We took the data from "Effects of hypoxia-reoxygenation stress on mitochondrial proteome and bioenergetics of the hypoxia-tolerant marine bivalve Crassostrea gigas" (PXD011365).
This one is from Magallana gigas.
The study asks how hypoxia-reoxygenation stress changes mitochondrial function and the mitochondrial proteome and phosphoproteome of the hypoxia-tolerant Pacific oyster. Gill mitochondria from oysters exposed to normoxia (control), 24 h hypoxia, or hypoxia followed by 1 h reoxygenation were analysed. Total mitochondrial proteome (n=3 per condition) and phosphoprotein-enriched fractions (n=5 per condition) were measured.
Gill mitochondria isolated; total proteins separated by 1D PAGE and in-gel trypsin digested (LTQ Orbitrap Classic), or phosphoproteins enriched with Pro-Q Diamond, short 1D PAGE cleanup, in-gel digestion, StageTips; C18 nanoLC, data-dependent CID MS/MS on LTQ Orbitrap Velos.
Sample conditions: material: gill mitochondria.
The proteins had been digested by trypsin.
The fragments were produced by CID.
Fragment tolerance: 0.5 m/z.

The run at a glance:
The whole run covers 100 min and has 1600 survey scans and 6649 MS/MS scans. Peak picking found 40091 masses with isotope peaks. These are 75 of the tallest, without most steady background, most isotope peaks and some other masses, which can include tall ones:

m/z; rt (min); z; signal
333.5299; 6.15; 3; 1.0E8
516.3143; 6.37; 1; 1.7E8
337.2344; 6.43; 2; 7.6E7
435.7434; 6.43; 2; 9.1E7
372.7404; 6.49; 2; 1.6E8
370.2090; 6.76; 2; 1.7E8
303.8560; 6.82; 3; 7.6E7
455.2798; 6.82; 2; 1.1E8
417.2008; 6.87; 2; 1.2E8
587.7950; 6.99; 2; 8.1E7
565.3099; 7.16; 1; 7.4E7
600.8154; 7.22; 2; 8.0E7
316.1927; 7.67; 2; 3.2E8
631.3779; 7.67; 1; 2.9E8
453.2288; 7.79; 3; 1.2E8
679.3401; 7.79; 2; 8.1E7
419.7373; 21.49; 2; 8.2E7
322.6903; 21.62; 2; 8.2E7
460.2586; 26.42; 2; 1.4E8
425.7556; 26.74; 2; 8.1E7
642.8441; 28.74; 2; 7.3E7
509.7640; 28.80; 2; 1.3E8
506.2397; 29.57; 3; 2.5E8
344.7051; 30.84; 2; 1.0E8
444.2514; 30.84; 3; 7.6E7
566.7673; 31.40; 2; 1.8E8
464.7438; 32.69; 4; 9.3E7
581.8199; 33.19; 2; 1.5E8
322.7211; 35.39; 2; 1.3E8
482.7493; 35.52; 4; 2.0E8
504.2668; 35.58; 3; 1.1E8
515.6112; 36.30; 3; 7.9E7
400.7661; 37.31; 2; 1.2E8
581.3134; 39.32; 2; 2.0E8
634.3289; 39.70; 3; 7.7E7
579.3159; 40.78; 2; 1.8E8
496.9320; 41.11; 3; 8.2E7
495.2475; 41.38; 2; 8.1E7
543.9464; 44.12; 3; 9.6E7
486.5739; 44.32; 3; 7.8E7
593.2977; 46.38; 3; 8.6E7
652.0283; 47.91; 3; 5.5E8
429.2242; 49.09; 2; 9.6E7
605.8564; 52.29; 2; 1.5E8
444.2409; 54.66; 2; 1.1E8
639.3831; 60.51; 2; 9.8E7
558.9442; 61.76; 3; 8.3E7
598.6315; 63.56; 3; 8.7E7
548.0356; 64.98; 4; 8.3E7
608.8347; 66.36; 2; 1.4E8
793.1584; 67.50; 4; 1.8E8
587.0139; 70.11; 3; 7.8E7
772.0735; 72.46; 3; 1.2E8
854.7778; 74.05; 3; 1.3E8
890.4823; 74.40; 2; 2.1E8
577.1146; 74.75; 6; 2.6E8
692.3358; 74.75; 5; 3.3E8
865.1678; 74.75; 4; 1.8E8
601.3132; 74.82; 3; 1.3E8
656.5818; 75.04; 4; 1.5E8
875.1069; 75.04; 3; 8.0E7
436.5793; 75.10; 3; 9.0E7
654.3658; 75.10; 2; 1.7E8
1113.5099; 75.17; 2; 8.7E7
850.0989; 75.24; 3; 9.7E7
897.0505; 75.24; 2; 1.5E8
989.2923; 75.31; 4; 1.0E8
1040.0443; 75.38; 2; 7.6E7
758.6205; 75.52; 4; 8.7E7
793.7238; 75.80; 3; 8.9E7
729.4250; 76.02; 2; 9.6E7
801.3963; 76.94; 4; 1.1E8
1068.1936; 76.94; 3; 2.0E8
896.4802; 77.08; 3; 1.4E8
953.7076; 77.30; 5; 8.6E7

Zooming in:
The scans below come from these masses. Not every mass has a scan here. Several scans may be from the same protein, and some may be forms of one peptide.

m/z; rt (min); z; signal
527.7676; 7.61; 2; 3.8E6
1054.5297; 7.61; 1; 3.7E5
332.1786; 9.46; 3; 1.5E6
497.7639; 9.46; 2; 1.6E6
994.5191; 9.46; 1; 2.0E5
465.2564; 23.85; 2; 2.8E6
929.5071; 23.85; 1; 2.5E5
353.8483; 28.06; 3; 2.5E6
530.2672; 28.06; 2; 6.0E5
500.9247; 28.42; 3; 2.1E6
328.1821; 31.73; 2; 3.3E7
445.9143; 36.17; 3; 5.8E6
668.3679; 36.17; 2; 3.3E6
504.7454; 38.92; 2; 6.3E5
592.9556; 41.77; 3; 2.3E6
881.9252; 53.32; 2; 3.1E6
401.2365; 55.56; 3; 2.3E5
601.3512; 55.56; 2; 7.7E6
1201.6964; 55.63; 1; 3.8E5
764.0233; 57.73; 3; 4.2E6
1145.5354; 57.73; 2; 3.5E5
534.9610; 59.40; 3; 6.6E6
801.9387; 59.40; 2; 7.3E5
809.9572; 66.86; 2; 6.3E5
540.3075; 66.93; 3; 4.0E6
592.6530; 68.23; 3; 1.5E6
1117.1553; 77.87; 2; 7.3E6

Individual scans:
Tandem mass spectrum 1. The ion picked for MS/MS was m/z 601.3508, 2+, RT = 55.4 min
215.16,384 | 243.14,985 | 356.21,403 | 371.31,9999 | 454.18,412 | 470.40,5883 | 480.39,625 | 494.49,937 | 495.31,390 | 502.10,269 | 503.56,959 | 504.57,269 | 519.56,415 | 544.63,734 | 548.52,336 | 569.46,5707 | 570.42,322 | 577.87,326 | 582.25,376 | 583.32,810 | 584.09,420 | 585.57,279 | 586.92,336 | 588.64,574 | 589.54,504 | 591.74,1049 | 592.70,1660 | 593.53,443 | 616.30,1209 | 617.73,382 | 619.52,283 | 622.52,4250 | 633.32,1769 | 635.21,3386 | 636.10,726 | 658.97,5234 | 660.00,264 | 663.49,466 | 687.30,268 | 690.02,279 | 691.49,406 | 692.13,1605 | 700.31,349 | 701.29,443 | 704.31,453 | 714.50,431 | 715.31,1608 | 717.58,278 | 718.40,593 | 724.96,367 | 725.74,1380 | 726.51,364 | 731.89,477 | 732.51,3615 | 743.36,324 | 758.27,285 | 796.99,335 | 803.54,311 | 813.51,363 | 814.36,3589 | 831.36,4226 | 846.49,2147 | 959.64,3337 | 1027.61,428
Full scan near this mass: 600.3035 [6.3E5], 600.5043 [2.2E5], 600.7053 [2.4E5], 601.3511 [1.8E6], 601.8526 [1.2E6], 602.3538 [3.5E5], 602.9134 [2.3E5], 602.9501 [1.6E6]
Top candidate: LELNYVVPVR - 99%
Assignments: a2+ at 215.16, b2+ at 243.14, b3+ at 356.21, y3+ at 371.31, y4+ or b4+ at 470.40, y5+ at 569.46, y5+ isotope at 570.42, p-H2O++ at 592.70, b5-NH3+ at 616.30, b5+ at 633.32, b6-NH3+ or y6-NH3+ at 715.31, y6+ at 732.51, a7+ at 803.54, b7-H2O+ at 813.51, b7+ at 831.36, y7+ at 846.49, y8+ at 959.64, b9+ at 1027.61

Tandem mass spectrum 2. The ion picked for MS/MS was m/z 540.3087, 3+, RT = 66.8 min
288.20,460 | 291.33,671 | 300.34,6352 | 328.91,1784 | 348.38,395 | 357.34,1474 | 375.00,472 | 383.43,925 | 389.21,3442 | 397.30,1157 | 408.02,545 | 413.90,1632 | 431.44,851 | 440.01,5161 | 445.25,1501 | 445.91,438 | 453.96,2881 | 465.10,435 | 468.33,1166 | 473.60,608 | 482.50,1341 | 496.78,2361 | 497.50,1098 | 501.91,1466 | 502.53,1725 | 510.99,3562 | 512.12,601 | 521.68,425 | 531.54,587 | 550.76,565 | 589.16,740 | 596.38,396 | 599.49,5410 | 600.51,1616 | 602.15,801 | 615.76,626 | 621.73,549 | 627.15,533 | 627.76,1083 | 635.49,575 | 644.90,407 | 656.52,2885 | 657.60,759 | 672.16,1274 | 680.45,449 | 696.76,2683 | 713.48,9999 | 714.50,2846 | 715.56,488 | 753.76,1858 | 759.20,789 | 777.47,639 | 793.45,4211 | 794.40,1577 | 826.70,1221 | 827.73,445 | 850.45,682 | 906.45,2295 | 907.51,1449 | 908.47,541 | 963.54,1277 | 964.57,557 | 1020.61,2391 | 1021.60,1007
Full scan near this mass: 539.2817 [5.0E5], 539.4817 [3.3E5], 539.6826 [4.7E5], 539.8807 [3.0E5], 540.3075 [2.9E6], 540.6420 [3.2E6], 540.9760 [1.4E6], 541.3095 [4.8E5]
Top candidate: INDRFFLGGPLTLR - 99%
Assignments: y2+ at 288.20, y5++ at 300.34, y6++ at 328.91, y7++ at 357.34, y3+ at 389.21, b6++ at 397.30, y8++ at 413.90, b7++ at 453.96, b8++ at 482.50, b9-H2O++ at 501.91, y4+ at 502.53, b9++ at 510.99, y5+ at 599.49, y5+ isotope at 600.51, y6+ at 656.52, y6+ isotope at 657.60, y12++ at 696.76, y7+ at 713.48, y7+ isotope at 714.50, y13++ at 753.76, b6+ at 793.45, b6+ isotope at 794.40, y8+ at 826.70, y8+ isotope at 827.73, b7+ at 906.45, b7+ isotope at 907.51, b8+ at 963.54, b8+ isotope at 964.57, b9+ at 1020.61, b9+ isotope at 1021.60

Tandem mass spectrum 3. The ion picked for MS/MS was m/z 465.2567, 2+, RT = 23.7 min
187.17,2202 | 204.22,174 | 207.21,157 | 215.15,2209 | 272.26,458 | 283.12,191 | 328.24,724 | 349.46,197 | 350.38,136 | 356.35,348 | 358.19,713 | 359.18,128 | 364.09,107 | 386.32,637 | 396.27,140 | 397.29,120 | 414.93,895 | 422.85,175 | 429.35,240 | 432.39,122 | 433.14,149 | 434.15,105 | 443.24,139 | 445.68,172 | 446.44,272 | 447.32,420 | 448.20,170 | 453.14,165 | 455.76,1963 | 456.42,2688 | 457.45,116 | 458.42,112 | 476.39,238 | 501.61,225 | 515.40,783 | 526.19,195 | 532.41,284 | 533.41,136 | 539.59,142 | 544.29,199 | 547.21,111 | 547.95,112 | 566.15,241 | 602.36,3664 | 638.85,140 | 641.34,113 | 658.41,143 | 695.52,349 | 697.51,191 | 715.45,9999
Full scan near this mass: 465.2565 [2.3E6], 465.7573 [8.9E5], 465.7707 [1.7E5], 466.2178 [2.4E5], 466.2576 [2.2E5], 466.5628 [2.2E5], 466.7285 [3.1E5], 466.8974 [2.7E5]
Top candidate: TLLSENPR - 99%
Assignments: a2+ at 187.17, b2+ at 215.15, y2+ at 272.26, b3+ at 328.24, y6++ at 358.19, y3+ at 386.32, y7++ at 414.93, p-H2O++ at 456.42, y4+ at 515.40, y5+ at 602.36, y6+ at 715.45

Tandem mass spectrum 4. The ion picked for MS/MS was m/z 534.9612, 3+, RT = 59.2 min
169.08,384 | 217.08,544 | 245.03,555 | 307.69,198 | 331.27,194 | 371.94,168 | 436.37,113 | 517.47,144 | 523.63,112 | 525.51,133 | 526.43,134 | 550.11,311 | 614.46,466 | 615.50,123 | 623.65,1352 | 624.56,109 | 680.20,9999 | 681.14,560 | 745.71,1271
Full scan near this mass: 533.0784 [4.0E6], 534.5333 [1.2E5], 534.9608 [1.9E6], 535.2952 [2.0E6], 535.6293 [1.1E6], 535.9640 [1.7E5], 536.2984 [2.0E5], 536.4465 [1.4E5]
Top candidate: IMLFNLEKPADGVR - 99%
Assignments: a2+ at 217.08, b2+ at 245.03, y10++ at 550.11, y6+ at 614.46, y6+ isotope at 615.50, y11++ at 623.65, y12++ at 680.20, y13++ at 745.71

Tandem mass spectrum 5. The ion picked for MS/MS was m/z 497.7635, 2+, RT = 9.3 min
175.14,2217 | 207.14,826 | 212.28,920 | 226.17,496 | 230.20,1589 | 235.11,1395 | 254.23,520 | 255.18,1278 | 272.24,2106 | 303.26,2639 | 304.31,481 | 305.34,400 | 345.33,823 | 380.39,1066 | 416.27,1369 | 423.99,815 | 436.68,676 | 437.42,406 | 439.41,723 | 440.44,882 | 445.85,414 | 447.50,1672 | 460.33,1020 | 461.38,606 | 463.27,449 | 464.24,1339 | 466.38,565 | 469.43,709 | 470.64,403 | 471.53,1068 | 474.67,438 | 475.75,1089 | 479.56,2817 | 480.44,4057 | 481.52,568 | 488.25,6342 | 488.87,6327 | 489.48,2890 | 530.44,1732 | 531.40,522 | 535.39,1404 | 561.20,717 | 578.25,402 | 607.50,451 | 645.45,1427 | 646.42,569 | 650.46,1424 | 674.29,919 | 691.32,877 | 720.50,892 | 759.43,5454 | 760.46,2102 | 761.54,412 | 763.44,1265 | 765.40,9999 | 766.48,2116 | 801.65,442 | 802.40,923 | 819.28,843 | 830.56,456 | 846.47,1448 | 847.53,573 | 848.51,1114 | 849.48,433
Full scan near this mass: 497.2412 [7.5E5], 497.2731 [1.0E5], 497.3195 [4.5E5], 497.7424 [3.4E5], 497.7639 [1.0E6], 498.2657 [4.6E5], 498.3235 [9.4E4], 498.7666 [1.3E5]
Top candidate: TKDDFIQK - 99%
Assignments: b2-H2O+ at 212.28, b2+ at 230.20, b3+ at 345.33, y7++ at 447.50, b4+ at 460.33, p-H2O++ at 488.87, y4+ at 535.39, y5+ at 650.46, b6+ at 720.50, y6+ at 765.40, y6+ isotope at 766.48, b7-H2O+ at 830.56, b7+ at 848.51, b7+ isotope at 849.48

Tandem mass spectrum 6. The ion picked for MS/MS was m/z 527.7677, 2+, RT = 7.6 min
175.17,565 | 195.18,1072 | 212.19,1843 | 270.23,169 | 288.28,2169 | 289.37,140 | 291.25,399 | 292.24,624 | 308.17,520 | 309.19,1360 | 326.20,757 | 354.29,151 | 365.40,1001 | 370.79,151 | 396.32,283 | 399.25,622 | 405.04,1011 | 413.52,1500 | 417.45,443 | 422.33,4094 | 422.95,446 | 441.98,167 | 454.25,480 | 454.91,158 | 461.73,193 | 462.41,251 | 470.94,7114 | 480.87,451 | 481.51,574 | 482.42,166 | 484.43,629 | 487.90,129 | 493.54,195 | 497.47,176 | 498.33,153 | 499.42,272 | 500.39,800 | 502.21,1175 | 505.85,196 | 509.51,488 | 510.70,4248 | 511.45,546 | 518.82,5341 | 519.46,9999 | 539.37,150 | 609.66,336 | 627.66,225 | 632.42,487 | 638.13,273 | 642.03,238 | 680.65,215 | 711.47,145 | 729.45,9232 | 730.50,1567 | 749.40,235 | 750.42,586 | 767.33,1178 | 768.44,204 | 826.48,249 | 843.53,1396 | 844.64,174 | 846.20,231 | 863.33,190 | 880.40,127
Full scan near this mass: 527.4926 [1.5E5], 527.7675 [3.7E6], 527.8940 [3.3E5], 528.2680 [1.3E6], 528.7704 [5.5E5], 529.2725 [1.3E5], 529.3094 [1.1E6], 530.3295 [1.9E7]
Top candidate: NPNPNTEIR - 99%
Assignments: y1+ at 175.17, b2-NH3+ at 195.18, b2+ at 212.19, y2+ at 288.28, b3-H2O+ at 308.17, b3-NH3+ at 309.19, b3+ at 326.20, y6++ at 365.40, y3-H2O+ at 399.25, y3+ at 417.45, y7++ at 422.33, y8++ at 470.94, y4-H2O+ at 500.39, p-H2O++ at 518.82, y5+ at 632.42, y6+ at 729.45, y6+ isotope at 730.50, b7-H2O+ at 749.40, b7-NH3+ at 750.42, b7+ at 767.33, b7+ isotope at 768.44, y7-NH3+ at 826.48, y7+ at 843.53, y7+ isotope at 844.64

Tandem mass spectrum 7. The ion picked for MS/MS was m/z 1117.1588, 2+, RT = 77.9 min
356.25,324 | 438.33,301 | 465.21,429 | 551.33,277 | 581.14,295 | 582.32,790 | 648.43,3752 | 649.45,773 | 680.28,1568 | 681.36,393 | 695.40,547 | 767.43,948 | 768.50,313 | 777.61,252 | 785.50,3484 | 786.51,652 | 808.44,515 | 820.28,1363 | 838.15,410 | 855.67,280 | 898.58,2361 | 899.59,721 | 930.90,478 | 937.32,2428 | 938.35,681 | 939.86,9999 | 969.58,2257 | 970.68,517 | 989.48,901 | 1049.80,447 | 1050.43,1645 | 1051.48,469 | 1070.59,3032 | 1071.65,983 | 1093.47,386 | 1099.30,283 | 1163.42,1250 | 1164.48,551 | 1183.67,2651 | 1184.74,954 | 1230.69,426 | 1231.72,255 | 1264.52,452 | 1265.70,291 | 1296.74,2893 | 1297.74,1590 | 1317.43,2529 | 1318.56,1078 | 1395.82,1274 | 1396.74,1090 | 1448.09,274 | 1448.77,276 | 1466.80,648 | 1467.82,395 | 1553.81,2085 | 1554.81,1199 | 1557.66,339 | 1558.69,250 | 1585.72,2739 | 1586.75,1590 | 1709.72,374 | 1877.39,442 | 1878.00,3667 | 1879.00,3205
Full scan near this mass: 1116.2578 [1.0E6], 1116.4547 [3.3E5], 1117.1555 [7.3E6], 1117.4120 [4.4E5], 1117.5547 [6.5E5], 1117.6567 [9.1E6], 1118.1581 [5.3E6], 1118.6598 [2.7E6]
Top candidate: (ac)-TLVPAGVSAVIITALHPLGYAK - 90%
Assignments: b3+ at 356.25, y4+ at 438.33, y5+ at 551.33, b6+ at 581.14, y6+ at 648.43, y6+ isotope at 649.45, b7+ at 680.28, b7+ isotope at 681.36, b8+ at 767.43, b8+ isotope at 768.50, y15++ at 777.61, y7+ at 785.50, y7+ isotope at 786.51, b9-H2O+ at 820.28, y17++ at 855.67, y8+ at 898.58, y8+ isotope at 899.59, b10+ at 937.32, b10+ isotope at 938.35, y19++ at 939.86, y9+ at 969.58, y9+ isotope at 970.68, y20++ at 989.48, b11+ at 1050.43, b11+ isotope at 1051.48, y10+ at 1070.59, y10+ isotope at 1071.65, b12+ at 1163.42, b12+ isotope at 1164.48, y11+ at 1183.67, y11+ isotope at 1184.74, b13+ at 1264.52, b13+ isotope at 1265.70, y12+ at 1296.74, y12+ isotope at 1297.74, y13+ at 1395.82, y13+ isotope at 1396.74, y14+ at 1466.80, y14+ isotope at 1467.82, y15+ at 1553.81, y15+ isotope at 1554.81, b16+ at 1585.72, b16+ isotope at 1586.75, y19+ at 1878.00, y19+ isotope at 1879.00

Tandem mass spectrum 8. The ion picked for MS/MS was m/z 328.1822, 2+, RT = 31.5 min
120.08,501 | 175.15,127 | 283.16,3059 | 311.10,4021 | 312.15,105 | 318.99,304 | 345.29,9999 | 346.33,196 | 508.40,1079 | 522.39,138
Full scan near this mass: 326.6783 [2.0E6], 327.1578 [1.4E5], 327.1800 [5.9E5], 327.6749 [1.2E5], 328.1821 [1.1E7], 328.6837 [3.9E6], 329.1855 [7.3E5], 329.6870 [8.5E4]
Top candidate: none found

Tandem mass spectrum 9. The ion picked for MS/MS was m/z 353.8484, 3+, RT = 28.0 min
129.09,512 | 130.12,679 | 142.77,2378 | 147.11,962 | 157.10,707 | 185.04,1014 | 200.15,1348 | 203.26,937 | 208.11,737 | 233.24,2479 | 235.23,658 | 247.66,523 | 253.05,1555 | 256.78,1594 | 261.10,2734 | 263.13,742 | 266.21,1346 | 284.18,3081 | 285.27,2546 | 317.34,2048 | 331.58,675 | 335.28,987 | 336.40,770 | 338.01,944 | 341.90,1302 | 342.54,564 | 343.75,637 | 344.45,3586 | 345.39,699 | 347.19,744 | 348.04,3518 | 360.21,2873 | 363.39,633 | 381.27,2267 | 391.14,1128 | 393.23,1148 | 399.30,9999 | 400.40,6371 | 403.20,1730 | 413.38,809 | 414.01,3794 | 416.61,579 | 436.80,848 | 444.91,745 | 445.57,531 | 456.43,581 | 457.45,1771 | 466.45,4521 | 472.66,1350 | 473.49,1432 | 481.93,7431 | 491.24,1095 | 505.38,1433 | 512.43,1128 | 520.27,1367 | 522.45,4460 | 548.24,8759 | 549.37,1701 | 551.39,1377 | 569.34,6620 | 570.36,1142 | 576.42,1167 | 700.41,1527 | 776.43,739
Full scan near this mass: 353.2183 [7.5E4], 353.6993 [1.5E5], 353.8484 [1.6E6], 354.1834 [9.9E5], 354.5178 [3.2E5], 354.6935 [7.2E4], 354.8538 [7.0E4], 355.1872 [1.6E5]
Top candidate: PYVMGIDHK - 99%
Assignments: y1-H2O+ at 129.09, y1-NH3+ at 130.12, y2++ at 142.77, y1+ at 147.11, y3++ at 200.15, a2+ at 233.24, y4-H2O++ at 247.66, y4++ at 256.78, b2+ at 261.10, y2+ at 284.18, p-H2O+++ at 348.04, b3+ at 360.21, y3+ at 399.30, b8++ at 457.45, y8++ at 481.93, b4+ at 491.24, y4+ at 512.43, b5+ at 548.24, b5+ isotope at 549.37, y5+ at 569.34, y5+ isotope at 570.36, y6+ at 700.41, b7+ at 776.43

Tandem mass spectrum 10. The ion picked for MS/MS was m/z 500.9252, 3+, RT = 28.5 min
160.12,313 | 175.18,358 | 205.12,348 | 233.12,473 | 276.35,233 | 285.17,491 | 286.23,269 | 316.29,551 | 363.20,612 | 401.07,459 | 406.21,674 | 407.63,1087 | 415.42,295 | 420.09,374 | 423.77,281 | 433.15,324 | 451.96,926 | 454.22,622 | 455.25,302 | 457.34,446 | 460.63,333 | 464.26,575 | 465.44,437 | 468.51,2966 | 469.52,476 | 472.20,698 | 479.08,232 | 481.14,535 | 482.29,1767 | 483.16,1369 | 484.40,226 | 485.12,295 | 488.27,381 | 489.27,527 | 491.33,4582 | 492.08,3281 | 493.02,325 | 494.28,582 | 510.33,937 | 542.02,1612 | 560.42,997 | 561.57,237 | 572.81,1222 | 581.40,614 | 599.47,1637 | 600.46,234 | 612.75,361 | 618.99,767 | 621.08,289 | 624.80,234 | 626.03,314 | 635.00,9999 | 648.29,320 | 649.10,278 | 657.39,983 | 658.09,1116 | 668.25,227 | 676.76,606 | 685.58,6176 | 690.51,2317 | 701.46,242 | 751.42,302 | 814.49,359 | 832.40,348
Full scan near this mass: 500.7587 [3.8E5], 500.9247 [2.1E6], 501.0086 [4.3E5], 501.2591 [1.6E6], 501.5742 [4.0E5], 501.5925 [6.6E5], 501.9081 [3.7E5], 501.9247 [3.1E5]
Top candidate: MTADGRLPVEQQR - 99%
Assignments: y1+ at 175.18, a2+ at 205.12, b2+ at 233.12, y9++ at 542.02, y4+ at 560.42, y4+ isotope at 561.57, y10++ at 599.47, y11++ at 635.00, y12++ at 685.58

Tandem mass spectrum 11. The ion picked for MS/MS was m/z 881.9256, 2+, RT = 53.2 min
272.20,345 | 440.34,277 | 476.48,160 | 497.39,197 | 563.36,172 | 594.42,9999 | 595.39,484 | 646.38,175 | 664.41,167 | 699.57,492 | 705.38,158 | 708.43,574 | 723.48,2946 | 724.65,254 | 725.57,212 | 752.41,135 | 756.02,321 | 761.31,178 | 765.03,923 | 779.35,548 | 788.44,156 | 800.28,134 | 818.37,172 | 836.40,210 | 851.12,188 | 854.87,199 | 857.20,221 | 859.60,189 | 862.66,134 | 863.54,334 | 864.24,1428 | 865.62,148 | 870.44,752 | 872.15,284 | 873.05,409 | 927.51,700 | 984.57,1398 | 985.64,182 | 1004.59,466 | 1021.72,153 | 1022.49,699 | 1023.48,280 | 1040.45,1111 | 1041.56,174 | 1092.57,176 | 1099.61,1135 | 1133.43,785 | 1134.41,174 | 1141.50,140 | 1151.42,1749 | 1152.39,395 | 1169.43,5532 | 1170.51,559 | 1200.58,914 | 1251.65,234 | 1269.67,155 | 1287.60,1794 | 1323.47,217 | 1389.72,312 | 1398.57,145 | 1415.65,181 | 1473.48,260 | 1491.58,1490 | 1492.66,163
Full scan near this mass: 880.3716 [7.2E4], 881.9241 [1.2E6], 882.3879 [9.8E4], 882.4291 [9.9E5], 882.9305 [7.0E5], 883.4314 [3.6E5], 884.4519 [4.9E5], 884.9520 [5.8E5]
Top candidate: SFLQSTDGGFEPGPAPR - 99%
Assignments: y2+ at 272.20, y4+ at 440.34, y6+ at 594.42, y6+ isotope at 595.39, b6-H2O+ at 646.38, y14++ at 708.43, y7+ at 723.48, y7+ isotope at 724.65, y15-H2O++ at 756.02, y15++ at 765.03, b7+ at 779.35, b8-H2O+ at 818.37, b8+ at 836.40, y8+ at 870.44, p-H2O++ at 873.05, y9+ at 927.51, y10+ at 984.57, y10+ isotope at 985.64, b10-H2O+ at 1022.49, b10+ at 1040.45, b10+ isotope at 1041.56, y11+ at 1099.61, b11-H2O+ at 1151.42, b11-H2O+ isotope at 1152.39, b11+ at 1169.43, b11+ isotope at 1170.51, y12+ at 1200.58, y13+ at 1287.60, b13+ at 1323.47, b15+ at 1491.58, b15+ isotope at 1492.66

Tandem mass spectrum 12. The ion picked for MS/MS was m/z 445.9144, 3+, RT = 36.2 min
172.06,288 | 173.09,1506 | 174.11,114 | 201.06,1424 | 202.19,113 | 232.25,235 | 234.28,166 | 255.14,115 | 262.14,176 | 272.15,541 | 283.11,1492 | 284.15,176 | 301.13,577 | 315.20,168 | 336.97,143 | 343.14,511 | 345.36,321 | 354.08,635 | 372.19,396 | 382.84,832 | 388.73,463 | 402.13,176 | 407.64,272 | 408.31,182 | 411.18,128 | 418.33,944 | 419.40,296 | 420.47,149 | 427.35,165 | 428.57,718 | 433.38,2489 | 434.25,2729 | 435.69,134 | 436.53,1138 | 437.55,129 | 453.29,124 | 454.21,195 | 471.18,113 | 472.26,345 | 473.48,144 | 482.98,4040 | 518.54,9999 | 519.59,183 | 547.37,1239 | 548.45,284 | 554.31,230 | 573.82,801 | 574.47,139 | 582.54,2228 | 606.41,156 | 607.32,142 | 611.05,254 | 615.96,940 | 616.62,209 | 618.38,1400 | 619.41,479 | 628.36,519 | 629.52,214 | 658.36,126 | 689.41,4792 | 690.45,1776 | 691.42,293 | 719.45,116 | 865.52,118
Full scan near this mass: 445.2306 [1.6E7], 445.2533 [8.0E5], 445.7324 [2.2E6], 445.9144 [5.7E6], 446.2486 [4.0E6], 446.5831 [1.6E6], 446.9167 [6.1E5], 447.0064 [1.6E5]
Top candidate: DGQAVTGFATLKK - 99%
Assignments: b2+ at 173.09, b3-H2O+ at 283.11, b3+ at 301.13, y6-H2O++ at 345.36, b4+ at 372.19, y7++ at 382.84, y8++ at 433.38, y4-NH3+ at 472.26, y9++ at 482.98, y10++ at 518.54, b6-H2O+ at 554.31, y11-NH3++ or y11-H2O++ at 573.82, y11++ at 582.54, y12++ at 611.05

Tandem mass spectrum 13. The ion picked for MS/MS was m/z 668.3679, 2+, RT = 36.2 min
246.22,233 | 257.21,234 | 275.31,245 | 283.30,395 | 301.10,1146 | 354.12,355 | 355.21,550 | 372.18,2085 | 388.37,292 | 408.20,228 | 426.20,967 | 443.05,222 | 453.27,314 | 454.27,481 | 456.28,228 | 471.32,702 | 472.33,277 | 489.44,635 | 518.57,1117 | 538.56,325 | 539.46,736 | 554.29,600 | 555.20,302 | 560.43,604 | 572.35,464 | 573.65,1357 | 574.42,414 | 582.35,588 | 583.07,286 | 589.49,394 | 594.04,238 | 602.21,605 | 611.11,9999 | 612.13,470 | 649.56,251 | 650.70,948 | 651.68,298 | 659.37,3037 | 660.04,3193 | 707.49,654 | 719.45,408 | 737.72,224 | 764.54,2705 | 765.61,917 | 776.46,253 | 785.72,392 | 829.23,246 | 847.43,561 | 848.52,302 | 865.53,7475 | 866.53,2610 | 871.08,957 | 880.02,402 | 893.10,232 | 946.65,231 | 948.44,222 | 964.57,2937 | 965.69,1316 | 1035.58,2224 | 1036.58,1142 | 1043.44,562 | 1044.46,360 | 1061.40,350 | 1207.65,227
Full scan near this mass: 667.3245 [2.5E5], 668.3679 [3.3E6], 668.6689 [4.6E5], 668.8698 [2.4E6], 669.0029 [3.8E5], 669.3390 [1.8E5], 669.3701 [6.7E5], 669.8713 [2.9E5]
The same neutral mass as scan 12, at another charge and at about the same time. Shared peaks include scan 12's b3+, b4+, y10++, y11++ and y12++.
Top candidate: DGQAVTGFATLKK - 99%
Assignments: y2-H2O+ at 257.21, y2+ at 275.31, b3+ at 301.10, b4-H2O+ at 354.12, b4-NH3+ at 355.21, b4+ at 372.18, y3+ at 388.37, b5-H2O+ at 453.27, b5-NH3+ at 454.27, y4+ at 489.44, y10++ at 518.57, b6-H2O+ at 554.29, y5+ at 560.43, b6+ at 572.35, y11-H2O++ at 573.65, y11++ at 582.35, y12++ at 611.11, p-H2O++ at 659.37, y6+ at 707.49, y7+ at 764.54, y7+ isotope at 765.61, b8+ at 776.46, b9+ at 847.43, y8+ at 865.53, y8+ isotope at 866.53, y9-H2O+ at 946.65, b10+ at 948.44, y9+ at 964.57, y9+ isotope at 965.69, y10+ at 1035.58, y10+ isotope at 1036.58

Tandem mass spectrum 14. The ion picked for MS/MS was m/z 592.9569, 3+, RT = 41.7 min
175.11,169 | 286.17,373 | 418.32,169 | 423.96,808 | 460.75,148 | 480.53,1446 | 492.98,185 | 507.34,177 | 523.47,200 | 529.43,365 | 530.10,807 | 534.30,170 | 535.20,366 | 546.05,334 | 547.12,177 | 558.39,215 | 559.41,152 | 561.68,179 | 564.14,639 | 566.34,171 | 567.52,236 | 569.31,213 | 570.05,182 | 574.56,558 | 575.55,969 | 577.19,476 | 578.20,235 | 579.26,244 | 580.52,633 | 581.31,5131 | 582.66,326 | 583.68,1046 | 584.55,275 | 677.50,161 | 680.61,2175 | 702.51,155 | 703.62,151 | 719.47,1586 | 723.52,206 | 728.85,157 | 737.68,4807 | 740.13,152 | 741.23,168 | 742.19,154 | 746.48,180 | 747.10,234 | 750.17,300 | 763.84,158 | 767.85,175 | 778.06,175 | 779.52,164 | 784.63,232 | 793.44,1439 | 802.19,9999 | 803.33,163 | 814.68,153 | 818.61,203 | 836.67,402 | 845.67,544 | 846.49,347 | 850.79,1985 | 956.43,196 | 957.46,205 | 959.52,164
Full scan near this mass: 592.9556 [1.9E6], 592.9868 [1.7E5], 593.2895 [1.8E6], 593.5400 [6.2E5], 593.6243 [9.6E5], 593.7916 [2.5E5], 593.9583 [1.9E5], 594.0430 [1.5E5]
Top candidate: not identified

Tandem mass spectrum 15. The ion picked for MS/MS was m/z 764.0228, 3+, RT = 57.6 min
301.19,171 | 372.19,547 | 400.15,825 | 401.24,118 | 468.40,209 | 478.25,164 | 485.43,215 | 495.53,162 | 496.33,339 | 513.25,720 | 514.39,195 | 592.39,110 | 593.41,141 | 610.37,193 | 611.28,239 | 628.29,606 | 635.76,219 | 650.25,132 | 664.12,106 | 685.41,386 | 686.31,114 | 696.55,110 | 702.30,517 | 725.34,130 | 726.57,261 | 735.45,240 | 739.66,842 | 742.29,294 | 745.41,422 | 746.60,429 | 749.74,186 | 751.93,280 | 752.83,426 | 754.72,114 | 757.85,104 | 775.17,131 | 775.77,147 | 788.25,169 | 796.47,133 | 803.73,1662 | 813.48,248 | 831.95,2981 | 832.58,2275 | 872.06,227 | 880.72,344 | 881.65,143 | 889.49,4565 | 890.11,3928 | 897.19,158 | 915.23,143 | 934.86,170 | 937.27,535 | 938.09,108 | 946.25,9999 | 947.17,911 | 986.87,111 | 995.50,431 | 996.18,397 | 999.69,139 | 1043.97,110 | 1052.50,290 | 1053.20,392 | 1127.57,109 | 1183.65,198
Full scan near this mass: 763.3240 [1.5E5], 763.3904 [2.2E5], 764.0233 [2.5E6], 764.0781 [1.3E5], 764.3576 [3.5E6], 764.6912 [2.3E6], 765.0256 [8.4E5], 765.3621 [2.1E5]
Top candidate: GENVLDGGAPFYDTYETADKK - 90%
Assignments: b4+ at 400.15, b4+ isotope at 401.24, b5+ at 513.25, b5+ isotope at 514.39, b6+ at 628.29, b7+ at 685.41, b7+ isotope at 686.31, b8+ at 742.29, y14++ at 803.73, b9+ at 813.48, y15++ at 831.95, y16++ at 889.49, y17++ at 946.25, y18++ at 995.50

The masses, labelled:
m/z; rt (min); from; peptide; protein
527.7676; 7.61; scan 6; NPNPNTEIR; Bacterial surface antigen (D15) domain-containing protein (A0A8W8MW13)
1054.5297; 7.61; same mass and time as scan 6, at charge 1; NPNPNTEIR; Bacterial surface antigen (D15) domain-containing protein (A0A8W8MW13)
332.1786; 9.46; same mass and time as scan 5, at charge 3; TKDDFIQK; Bacterial surface antigen (D15) domain-containing protein (A0A8W8MW13)
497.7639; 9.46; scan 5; TKDDFIQK; Bacterial surface antigen (D15) domain-containing protein (A0A8W8MW13)
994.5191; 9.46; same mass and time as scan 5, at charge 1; TKDDFIQK; Bacterial surface antigen (D15) domain-containing protein (A0A8W8MW13)
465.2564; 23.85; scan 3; TLLSENPR; Alpha-methylacyl-CoA racemase (K1QBH3)
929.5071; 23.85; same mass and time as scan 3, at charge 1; TLLSENPR; Alpha-methylacyl-CoA racemase (K1QBH3)
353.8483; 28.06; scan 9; PYVMGIDHK; Methyltransferase type 11 domain-containing protein (K1PB87)
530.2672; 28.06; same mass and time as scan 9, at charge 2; PYVMGIDHK; Methyltransferase type 11 domain-containing protein (K1PB87)
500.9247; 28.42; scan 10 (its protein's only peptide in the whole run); MTADGRLPVEQQR; Mitochondrial 2-oxoglutarate/malate carrier protein (K1QEP2) (rests on one peptide)
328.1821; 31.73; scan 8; unlabelled; -
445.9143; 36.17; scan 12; DGQAVTGFATLKK; Methyltransferase type 11 domain-containing protein (K1PB87)
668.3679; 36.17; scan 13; DGQAVTGFATLKK; Methyltransferase type 11 domain-containing protein (K1PB87)
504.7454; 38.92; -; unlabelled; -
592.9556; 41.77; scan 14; unlabelled; -
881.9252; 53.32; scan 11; SFLQSTDGGFEPGPAPR; Alpha-methylacyl-CoA racemase (K1QBH3)
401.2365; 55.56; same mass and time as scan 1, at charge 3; LELNYVVPVR; Bacterial surface antigen (D15) domain-containing protein (A0A8W8MW13)
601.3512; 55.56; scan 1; LELNYVVPVR; Bacterial surface antigen (D15) domain-containing protein (A0A8W8MW13)
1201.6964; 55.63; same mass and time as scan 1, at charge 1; LELNYVVPVR; Bacterial surface antigen (D15) domain-containing protein (A0A8W8MW13)
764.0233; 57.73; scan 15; GENVLDGGAPFYDTYETADKK; Alpha-methylacyl-CoA racemase (K1QBH3)
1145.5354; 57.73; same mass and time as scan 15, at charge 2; GENVLDGGAPFYDTYETADKK; Alpha-methylacyl-CoA racemase (K1QBH3)
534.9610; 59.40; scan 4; IMLFNLEKPADGVR; Paraoxonase (K1R245)
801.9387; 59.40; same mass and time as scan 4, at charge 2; IMLFNLEKPADGVR; Paraoxonase (K1R245)
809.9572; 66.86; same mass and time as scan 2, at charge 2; INDRFFLGGPLTLR; Bacterial surface antigen (D15) domain-containing protein (A0A8W8MW13)
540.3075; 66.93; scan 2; INDRFFLGGPLTLR; Bacterial surface antigen (D15) domain-containing protein (A0A8W8MW13)
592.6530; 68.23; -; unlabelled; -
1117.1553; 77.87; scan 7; (ac)-TLVPAGVSAVIITALHPLGYAK; Mitochondrial carrier-like protein 2 (A0A8W8J9K7)

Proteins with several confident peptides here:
- Scans 1, 2, 5 and 6: 4 peptides of Bacterial surface antigen (D15) domain-containing protein (A0A8W8MW13, Magallana gigas). These scans cover residues 30-37, 297-319 and 413-422 of its 442 residues.
- Scans 3, 11 and 15: 3 peptides of Alpha-methylacyl-CoA racemase (CGI_10010724, K1QBH3, Magallana gigas). These scans cover residues 93-100, 208-228 and 311-327 of its 379 residues.
- Scans 9, 12 and 13: 2 peptides of Methyltransferase type 11 domain-containing protein (CGI_10004678, K1PB87, Magallana gigas). These scans cover residues 2-10 and 245-257 of its 352 residues.